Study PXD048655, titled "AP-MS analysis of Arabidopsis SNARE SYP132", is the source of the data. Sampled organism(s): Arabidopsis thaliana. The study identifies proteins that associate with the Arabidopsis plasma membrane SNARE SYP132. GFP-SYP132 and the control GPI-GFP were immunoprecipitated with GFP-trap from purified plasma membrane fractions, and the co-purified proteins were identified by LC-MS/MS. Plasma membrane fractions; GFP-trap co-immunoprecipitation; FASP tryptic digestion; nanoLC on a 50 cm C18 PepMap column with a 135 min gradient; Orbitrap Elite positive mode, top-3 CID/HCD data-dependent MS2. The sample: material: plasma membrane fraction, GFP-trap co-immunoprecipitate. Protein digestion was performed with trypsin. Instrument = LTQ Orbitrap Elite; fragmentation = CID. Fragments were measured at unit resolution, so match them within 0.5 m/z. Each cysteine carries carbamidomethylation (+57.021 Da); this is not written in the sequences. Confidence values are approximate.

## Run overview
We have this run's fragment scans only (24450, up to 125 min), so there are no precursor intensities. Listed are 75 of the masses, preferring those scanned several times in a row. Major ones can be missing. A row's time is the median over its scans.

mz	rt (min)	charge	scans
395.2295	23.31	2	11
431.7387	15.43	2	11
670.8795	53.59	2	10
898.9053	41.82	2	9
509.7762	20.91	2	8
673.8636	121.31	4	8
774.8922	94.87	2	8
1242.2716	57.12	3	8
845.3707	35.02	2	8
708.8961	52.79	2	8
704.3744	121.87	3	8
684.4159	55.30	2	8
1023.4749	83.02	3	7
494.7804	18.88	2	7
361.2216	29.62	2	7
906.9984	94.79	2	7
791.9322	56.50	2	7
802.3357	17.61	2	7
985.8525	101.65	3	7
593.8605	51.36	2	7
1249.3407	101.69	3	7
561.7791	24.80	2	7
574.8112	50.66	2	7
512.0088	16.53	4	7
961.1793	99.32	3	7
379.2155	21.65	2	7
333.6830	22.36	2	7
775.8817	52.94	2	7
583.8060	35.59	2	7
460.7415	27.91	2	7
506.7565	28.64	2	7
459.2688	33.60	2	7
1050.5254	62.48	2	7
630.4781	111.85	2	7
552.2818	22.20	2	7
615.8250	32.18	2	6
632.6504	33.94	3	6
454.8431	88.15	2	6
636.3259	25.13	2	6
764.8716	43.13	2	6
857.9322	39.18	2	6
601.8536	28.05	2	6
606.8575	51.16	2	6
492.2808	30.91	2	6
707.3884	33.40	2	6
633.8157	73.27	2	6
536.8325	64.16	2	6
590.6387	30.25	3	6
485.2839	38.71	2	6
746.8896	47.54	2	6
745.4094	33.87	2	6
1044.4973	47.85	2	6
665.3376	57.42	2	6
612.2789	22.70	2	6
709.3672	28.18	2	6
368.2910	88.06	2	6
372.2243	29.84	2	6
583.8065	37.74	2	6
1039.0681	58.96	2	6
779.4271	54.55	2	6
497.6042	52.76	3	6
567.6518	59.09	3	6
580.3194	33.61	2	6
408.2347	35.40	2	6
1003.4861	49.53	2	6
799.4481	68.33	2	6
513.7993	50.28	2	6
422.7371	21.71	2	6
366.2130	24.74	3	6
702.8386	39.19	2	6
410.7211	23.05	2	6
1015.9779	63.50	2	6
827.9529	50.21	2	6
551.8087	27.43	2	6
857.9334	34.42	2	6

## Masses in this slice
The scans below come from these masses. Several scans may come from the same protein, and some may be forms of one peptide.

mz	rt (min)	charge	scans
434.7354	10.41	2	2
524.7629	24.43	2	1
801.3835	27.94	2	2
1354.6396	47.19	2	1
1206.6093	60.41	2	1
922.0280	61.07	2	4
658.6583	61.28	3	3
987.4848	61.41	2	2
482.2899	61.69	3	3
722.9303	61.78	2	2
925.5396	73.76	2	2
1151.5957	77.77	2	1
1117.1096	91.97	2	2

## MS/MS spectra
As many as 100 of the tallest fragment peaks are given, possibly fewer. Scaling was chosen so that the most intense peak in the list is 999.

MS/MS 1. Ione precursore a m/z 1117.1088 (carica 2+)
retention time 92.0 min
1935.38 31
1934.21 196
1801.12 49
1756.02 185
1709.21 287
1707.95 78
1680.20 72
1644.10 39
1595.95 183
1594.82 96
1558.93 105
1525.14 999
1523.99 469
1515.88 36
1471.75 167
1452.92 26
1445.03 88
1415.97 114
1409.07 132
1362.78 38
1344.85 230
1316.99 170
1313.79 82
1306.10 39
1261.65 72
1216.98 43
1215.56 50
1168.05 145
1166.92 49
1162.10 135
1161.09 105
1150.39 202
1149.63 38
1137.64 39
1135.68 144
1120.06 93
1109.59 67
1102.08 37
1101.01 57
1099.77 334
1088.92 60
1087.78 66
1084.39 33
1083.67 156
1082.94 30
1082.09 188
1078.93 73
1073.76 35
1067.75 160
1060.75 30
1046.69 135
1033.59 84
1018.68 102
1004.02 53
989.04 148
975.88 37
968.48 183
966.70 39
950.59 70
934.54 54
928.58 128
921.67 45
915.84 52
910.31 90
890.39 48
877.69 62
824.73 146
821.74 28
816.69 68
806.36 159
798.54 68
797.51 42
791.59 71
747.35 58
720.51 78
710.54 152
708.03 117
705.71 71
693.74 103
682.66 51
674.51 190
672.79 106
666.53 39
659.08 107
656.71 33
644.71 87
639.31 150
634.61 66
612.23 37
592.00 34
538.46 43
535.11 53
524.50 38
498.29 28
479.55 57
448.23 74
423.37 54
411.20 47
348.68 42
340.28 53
Call: TPTPEIAPLFFEAVEILFKA, 0.90
From: Beta-adaptin-like protein C (BETAC-AD, O81742)
Fragment matches: 498.29 -> a5, 639.31 -> b6, 710.54 -> b7, 720.51 -> y6, 910.31 -> y16-18(2+), 1067.75 -> b10, 1313.79 -> y11, 1523.99 -> y13, 1756.02 -> b16, 1934.21 -> y17, 1935.38 -> y17 iso1

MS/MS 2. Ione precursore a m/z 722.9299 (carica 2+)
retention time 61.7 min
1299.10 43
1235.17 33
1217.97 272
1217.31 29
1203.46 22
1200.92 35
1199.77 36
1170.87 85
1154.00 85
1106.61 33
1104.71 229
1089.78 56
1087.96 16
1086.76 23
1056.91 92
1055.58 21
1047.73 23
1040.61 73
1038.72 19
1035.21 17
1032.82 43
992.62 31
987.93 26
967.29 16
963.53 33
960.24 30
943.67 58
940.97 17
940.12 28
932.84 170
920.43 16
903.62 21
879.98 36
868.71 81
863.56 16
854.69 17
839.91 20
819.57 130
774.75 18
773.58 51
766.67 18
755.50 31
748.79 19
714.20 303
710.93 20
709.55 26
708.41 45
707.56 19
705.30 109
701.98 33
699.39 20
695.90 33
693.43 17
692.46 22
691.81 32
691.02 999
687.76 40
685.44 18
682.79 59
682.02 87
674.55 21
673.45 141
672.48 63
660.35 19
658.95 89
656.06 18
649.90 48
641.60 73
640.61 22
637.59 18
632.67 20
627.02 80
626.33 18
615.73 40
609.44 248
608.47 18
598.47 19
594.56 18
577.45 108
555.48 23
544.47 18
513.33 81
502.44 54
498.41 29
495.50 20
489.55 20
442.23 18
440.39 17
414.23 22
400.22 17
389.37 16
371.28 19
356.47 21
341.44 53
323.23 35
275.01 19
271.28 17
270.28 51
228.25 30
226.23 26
Call: VKLGDIM(ox)GLLNKK, 0.99
From: Large ribosomal subunit protein bL19cy (At5g47190, Q8RXX5)
Fragment matches: 228.25 -> b2, 323.23 -> b3-18, 341.44 -> b3, 495.50 -> b5-18, 502.44 -> y4, 513.33 -> b5, 609.44 -> b6-17 or y11(2+), 615.73 -> y5, 672.48 -> y6, 673.45 -> y12(2+), 714.20 -> prec-18(2+), 755.50 -> b7-18, 773.58 -> b7, 774.75 -> b7 iso1, 819.57 -> y7, 932.84 -> y8, 943.67 -> b9, 1047.73 -> y9, 1056.91 -> b10, 1086.76 -> y10-18, 1104.71 -> y10, 1170.87 -> b11, 1199.77 -> y11-18, 1217.97 -> y11

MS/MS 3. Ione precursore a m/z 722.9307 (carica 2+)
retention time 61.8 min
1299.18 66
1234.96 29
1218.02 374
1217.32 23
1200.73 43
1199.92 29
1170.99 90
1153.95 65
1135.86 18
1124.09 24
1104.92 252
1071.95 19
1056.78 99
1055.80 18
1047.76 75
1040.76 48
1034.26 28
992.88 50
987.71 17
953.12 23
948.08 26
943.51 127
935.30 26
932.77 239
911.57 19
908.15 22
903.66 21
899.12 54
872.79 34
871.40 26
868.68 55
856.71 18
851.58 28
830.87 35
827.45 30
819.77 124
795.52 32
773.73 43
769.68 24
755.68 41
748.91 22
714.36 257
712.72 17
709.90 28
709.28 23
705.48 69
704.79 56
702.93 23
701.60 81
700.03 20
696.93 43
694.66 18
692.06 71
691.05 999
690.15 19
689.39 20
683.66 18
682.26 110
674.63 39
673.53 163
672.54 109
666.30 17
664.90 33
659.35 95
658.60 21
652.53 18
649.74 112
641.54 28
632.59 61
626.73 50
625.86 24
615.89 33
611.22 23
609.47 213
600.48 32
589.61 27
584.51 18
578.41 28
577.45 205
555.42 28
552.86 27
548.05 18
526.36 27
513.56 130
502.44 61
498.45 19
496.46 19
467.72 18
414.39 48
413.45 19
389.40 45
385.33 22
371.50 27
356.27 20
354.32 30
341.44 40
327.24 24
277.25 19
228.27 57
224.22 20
The same precursor as scan 2 and at about the same time. The peaks in common include scan 2's y4, y6, y7, y8, y9, y10, y11 and y12(2+).
Call: VKLGDIM(ox)GLLNKK, 0.99
From: Large ribosomal subunit protein bL19cy (At5g47190, Q8RXX5)
Fragment matches: 228.27 -> b2, 341.44 -> b3, 371.50 -> y3-18, 389.40 -> y3, 502.44 -> y4, 513.56 -> b5, 609.47 -> y11(2+) or b6-17, 626.73 -> b6, 672.54 -> y6, 673.53 -> y12(2+), 714.36 -> prec-18(2+), 755.68 -> b7-18, 773.73 -> b7, 819.77 -> y7, 932.77 -> y8, 943.51 -> b9, 1047.76 -> y9, 1056.78 -> b10, 1104.92 -> y10, 1153.95 -> b11-17, 1170.99 -> b11, 1199.92 -> y11-18, 1218.02 -> y11

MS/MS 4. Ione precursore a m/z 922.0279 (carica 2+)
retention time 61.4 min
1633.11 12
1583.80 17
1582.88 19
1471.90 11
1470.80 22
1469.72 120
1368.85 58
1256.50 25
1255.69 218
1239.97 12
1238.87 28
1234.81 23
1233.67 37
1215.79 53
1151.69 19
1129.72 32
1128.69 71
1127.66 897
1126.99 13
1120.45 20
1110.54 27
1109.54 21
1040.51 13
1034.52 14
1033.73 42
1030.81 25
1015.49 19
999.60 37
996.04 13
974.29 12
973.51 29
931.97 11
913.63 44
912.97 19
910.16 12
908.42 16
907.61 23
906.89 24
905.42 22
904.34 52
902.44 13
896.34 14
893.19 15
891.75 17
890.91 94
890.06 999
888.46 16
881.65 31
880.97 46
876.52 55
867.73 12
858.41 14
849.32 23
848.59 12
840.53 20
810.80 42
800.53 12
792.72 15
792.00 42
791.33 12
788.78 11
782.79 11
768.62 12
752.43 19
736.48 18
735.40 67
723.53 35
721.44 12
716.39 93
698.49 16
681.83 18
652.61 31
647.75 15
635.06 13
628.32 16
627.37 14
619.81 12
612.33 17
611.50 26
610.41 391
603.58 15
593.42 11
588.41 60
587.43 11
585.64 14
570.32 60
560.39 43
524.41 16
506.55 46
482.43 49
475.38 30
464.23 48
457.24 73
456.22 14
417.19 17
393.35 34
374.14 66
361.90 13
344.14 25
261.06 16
Call: M(ox)IITLQPGYSIPPLRK, 0.99
From: Large ribosomal subunit protein uL23cz/uL23cy (rpl23-A, P61845)
Fragment matches: 374.14 -> b3, 457.24 -> b4-18, 475.38 -> b4, 560.39 -> a5, 570.32 -> b5-18, 588.41 -> b5, 610.41 -> y5, 611.50 -> y5 iso1, 716.39 -> b6, 723.53 -> y6, 735.40 -> y13(2+), 792.00 -> y14(2+), 973.51 -> y8, 1110.54 -> y10-17, 1120.45 -> b10, 1127.66 -> y10, 1128.69 -> y10 iso1, 1215.79 -> b11-18, 1233.67 -> b11, 1234.81 -> b11 iso1, 1255.69 -> y11, 1256.50 -> y11 iso1, 1368.85 -> y12, 1469.72 -> y13, 1470.80 -> y13 iso1

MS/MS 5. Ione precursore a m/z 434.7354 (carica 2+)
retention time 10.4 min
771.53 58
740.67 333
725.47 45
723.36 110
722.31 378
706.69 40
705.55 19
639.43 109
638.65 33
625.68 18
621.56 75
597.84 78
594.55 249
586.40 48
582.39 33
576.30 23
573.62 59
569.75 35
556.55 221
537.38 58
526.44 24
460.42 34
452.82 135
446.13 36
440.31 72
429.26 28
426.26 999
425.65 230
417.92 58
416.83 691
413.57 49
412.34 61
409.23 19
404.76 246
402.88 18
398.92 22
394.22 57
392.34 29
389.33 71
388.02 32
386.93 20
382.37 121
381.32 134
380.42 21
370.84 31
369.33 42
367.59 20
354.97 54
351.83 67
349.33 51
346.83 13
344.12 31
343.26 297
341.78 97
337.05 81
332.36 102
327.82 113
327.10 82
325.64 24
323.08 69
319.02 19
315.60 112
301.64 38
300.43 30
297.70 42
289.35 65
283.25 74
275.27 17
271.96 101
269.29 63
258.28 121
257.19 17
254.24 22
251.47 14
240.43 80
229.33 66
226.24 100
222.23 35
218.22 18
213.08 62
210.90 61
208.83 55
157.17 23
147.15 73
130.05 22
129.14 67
Call: RDAPPGQK, 0.98
From: Large ribosomal subunit protein uL2z (RPL8A, P46286)
Fragment matches: 147.15 -> y1, 254.24 -> b2-18, 258.28 -> y2-17, 271.96 -> b2, 275.27 -> y2, 332.36 -> y3, 343.26 -> b3, 425.65 -> prec-18(2+), 429.26 -> y4, 440.31 -> b4, 526.44 -> y5, 537.38 -> b5, 576.30 -> b6-18, 594.55 -> b6, 722.31 -> b7, 723.36 -> b7 iso1

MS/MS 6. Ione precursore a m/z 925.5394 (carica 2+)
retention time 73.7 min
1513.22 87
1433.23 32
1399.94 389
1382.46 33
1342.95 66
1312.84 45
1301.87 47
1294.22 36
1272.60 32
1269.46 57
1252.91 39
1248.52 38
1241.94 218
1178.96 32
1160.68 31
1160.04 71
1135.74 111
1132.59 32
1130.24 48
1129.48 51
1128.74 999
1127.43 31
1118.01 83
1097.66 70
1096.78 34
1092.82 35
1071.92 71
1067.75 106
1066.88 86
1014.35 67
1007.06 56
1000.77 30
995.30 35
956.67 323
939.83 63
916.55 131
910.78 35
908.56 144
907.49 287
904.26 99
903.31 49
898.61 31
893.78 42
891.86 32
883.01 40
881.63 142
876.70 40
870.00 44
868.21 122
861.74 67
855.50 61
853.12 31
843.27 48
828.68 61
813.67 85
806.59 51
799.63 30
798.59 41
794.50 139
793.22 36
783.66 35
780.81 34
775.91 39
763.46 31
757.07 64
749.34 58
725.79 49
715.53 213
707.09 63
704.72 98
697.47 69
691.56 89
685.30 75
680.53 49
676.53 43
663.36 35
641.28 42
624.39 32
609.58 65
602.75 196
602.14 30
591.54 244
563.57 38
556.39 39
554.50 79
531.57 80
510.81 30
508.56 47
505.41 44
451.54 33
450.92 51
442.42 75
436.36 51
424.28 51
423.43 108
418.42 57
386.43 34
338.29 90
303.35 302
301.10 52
Call: (pyro)-QLLIGTIGDQILALDKR, 0.99
From: ER membrane protein complex subunit 1 (AT9943_LOCUS18901, A0A7G2FBW7)
Fragment matches: 303.35 -> y2, 338.29 -> b3, 418.42 -> y3, 423.43 -> a4, 451.54 -> b4, 508.56 -> b5, 531.57 -> y4, 591.54 -> b6-18, 609.58 -> b6, 691.56 -> y13-18(2+), 715.53 -> y6, 757.07 -> y14(2+), 813.67 -> y15(2+), 828.68 -> y7, 876.70 -> b9-18, 916.55 -> prec-18(2+), 956.67 -> y8, 1128.74 -> y10, 1135.74 -> b11, 1241.94 -> y11, 1301.87 -> b13-18, 1342.95 -> y12, 1399.94 -> y13

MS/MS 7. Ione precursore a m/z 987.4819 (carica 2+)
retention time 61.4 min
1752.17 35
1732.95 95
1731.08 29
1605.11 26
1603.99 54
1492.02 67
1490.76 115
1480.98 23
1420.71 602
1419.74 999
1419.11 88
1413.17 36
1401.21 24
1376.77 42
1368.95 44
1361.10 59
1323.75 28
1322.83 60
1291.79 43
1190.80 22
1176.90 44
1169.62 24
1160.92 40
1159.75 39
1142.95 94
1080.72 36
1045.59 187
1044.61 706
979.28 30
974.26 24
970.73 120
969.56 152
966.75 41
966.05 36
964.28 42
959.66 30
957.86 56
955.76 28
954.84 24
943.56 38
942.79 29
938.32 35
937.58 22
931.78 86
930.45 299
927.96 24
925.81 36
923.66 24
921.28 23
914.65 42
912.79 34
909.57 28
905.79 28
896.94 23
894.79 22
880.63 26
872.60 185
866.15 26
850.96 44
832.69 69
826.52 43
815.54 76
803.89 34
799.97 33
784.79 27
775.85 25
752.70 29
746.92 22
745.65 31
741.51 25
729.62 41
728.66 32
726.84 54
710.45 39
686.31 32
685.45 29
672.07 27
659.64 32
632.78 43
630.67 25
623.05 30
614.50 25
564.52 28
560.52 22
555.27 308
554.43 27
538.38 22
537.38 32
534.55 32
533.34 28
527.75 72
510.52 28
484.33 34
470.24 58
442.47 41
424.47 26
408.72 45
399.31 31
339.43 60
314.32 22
Call: LKELAPYDPDW(diox)YYIR, 0.90
From: Small ribosomal subunit protein eS19z (RPS19A, Q9SGA6) (or a close relative)
Fragment matches: 484.33 -> b4, 537.38 -> b5-18, 555.27 -> b5, 614.50 -> y4, 832.69 -> y5, 930.45 -> b8 or y6-17, 1044.61 -> y7, 1045.59 -> y7 iso1, 1142.95 -> b10, 1159.75 -> y8, 1322.83 -> y9, 1323.75 -> y9 iso1, 1419.74 -> y10, 1420.71 -> y10 iso1, 1490.76 -> y11, 1603.99 -> y12, 1605.11 -> y12 iso1, 1732.95 -> y13

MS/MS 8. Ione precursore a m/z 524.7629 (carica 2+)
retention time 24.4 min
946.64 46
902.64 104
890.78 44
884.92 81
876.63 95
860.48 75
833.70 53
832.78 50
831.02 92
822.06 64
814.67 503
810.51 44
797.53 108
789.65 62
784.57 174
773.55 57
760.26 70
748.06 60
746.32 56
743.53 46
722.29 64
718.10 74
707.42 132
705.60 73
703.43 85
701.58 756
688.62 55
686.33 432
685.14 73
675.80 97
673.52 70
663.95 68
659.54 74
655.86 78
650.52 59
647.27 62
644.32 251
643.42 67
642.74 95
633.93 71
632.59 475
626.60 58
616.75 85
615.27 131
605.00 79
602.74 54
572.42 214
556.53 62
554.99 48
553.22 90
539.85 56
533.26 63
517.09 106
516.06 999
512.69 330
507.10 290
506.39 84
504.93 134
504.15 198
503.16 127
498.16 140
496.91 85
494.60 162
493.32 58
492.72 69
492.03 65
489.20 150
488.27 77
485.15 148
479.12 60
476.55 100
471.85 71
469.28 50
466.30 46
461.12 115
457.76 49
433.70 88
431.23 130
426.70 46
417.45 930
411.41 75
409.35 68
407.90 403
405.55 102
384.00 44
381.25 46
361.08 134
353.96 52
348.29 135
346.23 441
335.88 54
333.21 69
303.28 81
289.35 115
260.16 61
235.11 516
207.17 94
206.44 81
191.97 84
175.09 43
Call: AM(diox)IGQVAGGGR, 0.90
From: Large ribosomal subunit protein uL2z (RPL8A, P46286) (or a close relative)
Fragment matches: 175.09 -> y1, 207.17 -> a2, 235.11 -> b2, 289.35 -> y3, 346.23 -> y4, 348.29 -> b3, 407.90 -> y9(2+), 417.45 -> y5, 516.06 -> prec-18(2+), 533.26 -> b5, 632.59 -> b6, 644.32 -> y7, 701.58 -> y8, 703.43 -> b7, 743.53 -> b8-17, 797.53 -> y9-17, 814.67 -> y9

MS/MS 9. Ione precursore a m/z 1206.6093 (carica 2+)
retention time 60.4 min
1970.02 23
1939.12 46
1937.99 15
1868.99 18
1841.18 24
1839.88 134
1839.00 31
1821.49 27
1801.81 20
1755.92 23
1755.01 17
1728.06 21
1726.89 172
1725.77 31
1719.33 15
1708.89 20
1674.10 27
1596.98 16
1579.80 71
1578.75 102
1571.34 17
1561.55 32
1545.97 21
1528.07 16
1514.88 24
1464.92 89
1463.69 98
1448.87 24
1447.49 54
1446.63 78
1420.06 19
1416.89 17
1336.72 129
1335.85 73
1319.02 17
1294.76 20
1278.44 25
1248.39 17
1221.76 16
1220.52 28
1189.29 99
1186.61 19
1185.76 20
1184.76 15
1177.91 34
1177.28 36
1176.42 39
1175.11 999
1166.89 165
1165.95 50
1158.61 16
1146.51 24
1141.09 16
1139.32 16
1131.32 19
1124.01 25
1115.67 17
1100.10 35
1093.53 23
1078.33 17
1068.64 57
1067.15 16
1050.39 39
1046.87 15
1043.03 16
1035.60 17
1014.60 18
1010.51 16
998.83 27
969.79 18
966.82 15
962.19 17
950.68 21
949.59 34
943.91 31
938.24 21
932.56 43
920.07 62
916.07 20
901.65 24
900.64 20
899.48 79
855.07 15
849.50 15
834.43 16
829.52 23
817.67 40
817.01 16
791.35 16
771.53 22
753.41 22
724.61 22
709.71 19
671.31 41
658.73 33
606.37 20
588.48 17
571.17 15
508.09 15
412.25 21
Call: VNNM(ox)VLFDQGTYDKLLTEAPK, 0.99
From: Small ribosomal subunit protein eS25y (RPS25B, Q9SIK2)
Fragment matches: 753.41 -> y7-18, 771.53 -> y7, 899.48 -> y8, 900.64 -> y8 iso1, 920.07 -> y16(2+), 1100.10 -> y19(2+), 1446.63 -> y13-17, 1447.49 -> y13-17 iso1, 1463.69 -> y13, 1578.75 -> y14, 1579.80 -> y14 iso1, 1725.77 -> y15, 1726.89 -> a15, 1839.00 -> y16, 1839.88 -> a16

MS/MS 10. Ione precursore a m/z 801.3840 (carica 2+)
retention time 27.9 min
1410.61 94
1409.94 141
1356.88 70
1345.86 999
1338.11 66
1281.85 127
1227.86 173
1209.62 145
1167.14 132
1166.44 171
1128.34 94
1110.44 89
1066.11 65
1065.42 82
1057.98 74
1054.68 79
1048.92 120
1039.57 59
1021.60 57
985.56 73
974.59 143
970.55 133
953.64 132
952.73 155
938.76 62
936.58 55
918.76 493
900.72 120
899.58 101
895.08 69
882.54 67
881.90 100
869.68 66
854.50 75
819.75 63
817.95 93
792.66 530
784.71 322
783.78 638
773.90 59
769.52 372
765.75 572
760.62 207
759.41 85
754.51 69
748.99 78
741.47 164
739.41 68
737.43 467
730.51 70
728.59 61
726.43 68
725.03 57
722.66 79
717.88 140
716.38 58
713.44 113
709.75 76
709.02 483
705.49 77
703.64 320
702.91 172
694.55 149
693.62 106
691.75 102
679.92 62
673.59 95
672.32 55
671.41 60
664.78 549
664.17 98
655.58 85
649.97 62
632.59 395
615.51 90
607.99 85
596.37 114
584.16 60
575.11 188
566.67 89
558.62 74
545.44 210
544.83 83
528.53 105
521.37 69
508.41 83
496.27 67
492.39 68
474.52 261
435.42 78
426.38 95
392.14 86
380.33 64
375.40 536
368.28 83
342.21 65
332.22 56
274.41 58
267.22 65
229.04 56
Call: AGGAYTM(diox)NTASAVTVR, 0.90
From: Large ribosomal subunit protein eL43y (RPL37AC, Q8RXU5) (or a close relative)
Fragment matches: 274.41 -> y2, 375.40 -> y3, 474.52 -> y4, 521.37 -> b6, 528.53 -> y5-17, 545.44 -> y5, 615.51 -> y6-17, 632.59 -> y6, 673.59 -> y12(2+), 703.64 -> y7, 709.02 -> y13(2+), 737.43 -> y14(2+), 792.66 -> prec-18(2+), 882.54 -> b9-17, 899.58 -> b9, 900.72 -> y9-18, 918.76 -> y9, 970.55 -> b10, 1039.57 -> b11-18, 1209.62 -> b13-18, 1227.86 -> b13, 1345.86 -> y12

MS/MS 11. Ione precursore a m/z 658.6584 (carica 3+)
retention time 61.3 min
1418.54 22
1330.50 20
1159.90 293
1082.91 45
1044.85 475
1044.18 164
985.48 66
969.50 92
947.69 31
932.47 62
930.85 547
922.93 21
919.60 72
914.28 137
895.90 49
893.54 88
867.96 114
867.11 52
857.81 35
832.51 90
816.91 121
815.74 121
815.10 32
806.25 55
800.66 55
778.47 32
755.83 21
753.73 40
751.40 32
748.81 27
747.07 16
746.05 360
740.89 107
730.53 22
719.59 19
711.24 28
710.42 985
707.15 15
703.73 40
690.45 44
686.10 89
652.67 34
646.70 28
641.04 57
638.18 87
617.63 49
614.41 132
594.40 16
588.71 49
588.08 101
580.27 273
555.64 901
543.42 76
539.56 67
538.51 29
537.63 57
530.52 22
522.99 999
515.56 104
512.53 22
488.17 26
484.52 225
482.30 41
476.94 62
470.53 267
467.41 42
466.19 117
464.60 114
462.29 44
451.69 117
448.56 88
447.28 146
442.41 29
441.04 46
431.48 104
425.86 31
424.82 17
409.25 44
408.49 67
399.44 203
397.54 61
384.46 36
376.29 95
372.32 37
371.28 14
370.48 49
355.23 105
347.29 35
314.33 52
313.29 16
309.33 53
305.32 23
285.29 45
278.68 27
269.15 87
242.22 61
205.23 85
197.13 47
Same neutral mass as scan 7, at another charge and at about the same time. Recurring here: scan 7's b4, b5, y4, y5, y7 and y8.
Call: LKELAPYDPDW(diox)YYIR, 0.85 / another sequence or form, 0.15
From: Small ribosomal subunit protein eS19z (RPS19A, Q9SGA6) (or a close relative)
Fragment matches: 399.44 -> b7-18(2+), 408.49 -> b7(2+), 451.69 -> y3, 466.19 -> b8(2+), 484.52 -> b4, 522.99 -> y7(2+), 537.63 -> b5-18, 555.64 -> b5, 580.27 -> y8(2+), 614.41 -> y4, 652.67 -> b6, 710.42 -> y10(2+), 746.05 -> y11(2+), 815.74 -> b7, 832.51 -> y5, 867.11 -> y13(2+), 930.85 -> b8, 947.69 -> y6, 1044.85 -> y7, 1159.90 -> y8

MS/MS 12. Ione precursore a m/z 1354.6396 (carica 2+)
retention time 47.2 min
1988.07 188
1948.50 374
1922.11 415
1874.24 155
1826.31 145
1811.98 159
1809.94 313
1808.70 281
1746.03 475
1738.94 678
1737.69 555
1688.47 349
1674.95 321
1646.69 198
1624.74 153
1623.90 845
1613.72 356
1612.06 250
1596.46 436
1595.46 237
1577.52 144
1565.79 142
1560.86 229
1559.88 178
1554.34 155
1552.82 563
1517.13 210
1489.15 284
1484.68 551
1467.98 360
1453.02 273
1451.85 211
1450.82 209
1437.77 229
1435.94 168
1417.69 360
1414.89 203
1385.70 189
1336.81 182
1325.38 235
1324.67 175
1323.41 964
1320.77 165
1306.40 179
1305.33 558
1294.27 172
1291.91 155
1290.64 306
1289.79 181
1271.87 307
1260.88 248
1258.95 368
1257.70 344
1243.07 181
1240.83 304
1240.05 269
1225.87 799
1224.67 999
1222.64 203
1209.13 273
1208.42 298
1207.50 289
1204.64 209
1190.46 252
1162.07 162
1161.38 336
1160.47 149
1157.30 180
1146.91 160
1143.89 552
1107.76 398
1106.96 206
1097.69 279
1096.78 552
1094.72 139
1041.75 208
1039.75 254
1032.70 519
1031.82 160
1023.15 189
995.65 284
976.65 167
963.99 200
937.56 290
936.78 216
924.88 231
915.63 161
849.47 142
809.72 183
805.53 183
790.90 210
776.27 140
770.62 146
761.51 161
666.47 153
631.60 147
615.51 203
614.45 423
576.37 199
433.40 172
Call: AGDSTPEELANATQVQGDYM(ox)PIASVK, 0.99
From: Large ribosomal subunit protein eL13x (RPL13D, Q9FF90)
Fragment matches: 614.45 -> y6, 615.51 -> y6 iso1, 761.51 -> y7, 1039.75 -> y9, 1096.78 -> y10, 1097.69 -> y10 iso1, 1224.67 -> y11, 1257.70 -> b13, 1290.64 -> y24(2+), 1385.70 -> b14, 1451.85 -> y13, 1484.68 -> b15, 1552.82 -> y14, 1623.90 -> y15, 1624.74 -> y15 iso1, 1737.69 -> y16, 1808.70 -> y17, 1922.11 -> y18

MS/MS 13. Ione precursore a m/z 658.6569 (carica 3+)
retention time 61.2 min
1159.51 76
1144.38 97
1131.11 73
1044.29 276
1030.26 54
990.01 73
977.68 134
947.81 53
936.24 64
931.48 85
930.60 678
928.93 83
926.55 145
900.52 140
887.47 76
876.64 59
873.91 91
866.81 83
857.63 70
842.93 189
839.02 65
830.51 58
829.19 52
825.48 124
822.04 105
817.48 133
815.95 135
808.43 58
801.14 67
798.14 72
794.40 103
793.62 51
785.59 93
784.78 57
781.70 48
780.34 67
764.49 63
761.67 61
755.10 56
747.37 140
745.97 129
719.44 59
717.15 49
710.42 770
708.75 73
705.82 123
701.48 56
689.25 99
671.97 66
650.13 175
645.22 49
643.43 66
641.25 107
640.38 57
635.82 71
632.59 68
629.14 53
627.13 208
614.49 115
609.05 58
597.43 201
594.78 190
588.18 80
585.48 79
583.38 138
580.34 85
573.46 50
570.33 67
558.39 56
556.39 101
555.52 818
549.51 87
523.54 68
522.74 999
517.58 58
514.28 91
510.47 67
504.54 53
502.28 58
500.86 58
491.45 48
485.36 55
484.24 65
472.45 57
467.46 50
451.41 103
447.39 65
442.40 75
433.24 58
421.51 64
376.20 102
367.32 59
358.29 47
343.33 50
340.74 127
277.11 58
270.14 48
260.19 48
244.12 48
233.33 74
The same precursor as scan 11 and at about the same time. The peaks in common include that scan's b5, b8, y3, y4, y7(2+), y8(2+), y10(2+) and y11(2+).
Call: LKELAPYDPDW(diox)YYIR, 0.85 / another sequence or form, 0.15
From: Small ribosomal subunit protein eS19z (RPS19A, Q9SGA6) (or a close relative)
Fragment matches: 343.33 -> a3, 451.41 -> y3, 467.46 -> b4-17, 522.74 -> y7(2+), 555.52 -> b5, 556.39 -> b5 iso1, 580.34 -> y8(2+), 597.43 -> y4-17, 614.49 -> y4, 710.42 -> y10(2+), 745.97 -> y11(2+), 900.52 -> b14(2+), 930.60 -> b8, 931.48 -> b8 iso1

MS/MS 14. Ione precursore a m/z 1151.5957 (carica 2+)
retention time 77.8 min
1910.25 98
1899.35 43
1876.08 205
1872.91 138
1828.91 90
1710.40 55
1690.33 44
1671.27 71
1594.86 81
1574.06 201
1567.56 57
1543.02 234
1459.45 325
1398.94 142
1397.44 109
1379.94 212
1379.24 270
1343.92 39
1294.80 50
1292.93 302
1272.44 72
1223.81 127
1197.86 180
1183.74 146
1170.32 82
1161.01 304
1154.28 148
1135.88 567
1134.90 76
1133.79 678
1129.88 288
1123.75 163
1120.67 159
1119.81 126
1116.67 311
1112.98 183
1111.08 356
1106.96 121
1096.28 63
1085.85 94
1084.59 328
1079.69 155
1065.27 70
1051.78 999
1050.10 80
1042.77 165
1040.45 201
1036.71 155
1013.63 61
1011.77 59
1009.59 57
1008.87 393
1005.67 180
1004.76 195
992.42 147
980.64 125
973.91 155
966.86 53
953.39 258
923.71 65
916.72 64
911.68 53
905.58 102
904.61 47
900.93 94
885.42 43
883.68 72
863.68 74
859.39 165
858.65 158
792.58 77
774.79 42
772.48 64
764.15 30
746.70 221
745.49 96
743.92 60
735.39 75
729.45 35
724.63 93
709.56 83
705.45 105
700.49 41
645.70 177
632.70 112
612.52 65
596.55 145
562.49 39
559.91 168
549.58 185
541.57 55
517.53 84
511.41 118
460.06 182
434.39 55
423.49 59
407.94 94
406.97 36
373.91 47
Call: VTPESVM(ox)YSYGTLLLDLLSGK, 0.99
From: Serine/threonine-protein kinase BSK7 (BSK7, F4I3M3)
Fragment matches: 517.53 -> y5, 745.49 -> y7, 858.65 -> y8, 905.58 -> b8-18, 923.71 -> b8, 1051.78 -> y19(2+), 1129.88 -> y11, 1292.93 -> y12, 1379.94 -> y13, 1543.02 -> y14, 1876.08 -> y17

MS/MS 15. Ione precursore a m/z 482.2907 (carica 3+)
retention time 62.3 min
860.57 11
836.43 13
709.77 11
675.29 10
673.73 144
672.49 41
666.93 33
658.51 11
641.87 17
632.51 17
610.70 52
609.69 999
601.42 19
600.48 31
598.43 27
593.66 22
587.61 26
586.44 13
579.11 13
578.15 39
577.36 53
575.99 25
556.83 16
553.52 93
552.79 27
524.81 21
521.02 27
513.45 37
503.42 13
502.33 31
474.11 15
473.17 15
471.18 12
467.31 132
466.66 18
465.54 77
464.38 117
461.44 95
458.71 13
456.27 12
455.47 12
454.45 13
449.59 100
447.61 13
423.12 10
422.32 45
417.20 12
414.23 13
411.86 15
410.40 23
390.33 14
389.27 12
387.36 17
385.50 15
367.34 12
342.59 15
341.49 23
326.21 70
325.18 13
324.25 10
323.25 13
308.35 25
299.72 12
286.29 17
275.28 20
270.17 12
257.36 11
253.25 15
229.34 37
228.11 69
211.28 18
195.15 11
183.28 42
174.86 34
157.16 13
Same neutral mass as scan 3, at another charge and at about the same time. Recurring here: that scan's b2, b5, y4, y6 and y12(2+).
Call: VKLGDIM(ox)GLLNKK, 0.99
From: Large ribosomal subunit protein bL19cy (At5g47190, Q8RXX5)
Fragment matches: 228.11 -> b2, 308.35 -> y5(2+), 410.40 -> y7(2+), 449.59 -> y12(3+), 502.33 -> y4, 503.42 -> y4 iso1, 513.45 -> b5, 552.79 -> y10(2+), 609.69 -> y11(2+), 672.49 -> y6, 673.73 -> y12(2+)

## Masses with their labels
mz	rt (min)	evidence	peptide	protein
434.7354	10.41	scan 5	RDAPPGQK	RPL8A
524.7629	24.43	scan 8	AM(diox)IGQVAGGGR	RPL8A (or a close relative)
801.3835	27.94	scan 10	AGGAYTM(diox)NTASAVTVR	RPL37AC (or a close relative)
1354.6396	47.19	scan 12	AGDSTPEELANATQVQGDYM(ox)PIASVK	RPL13D
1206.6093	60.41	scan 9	VNNM(ox)VLFDQGTYDKLLTEAPK	RPS25B
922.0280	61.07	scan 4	M(ox)IITLQPGYSIPPLRK	rpl23-A
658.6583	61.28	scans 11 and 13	LKELAPYDPDW(diox)YYIR	RPS19A (or a close relative)
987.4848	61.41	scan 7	LKELAPYDPDW(diox)YYIR	RPS19A (or a close relative)
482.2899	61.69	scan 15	VKLGDIM(ox)GLLNKK	At5g47190
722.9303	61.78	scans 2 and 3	VKLGDIM(ox)GLLNKK	At5g47190
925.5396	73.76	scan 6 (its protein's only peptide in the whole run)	(pyro)-QLLIGTIGDQILALDKR	ER membrane protein complex subunit 1 (A0A7G2FBW7) (rests on one peptide)
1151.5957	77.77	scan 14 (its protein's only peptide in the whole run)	VTPESVM(ox)YSYGTLLLDLLSGK	BSK7 (rests on one peptide)
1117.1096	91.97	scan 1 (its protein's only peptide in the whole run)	TPTPEIAPLFFEAVEILFKA	BETAC-AD (rests on one peptide)

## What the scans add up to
- Scans 5 and 8: 2 peptides of Large ribosomal subunit protein uL2z (RPL8A, P46286). These scans cover residues 164-174 and 227-234 of its 258 residues. 1 of the peptides could also come from a close relative.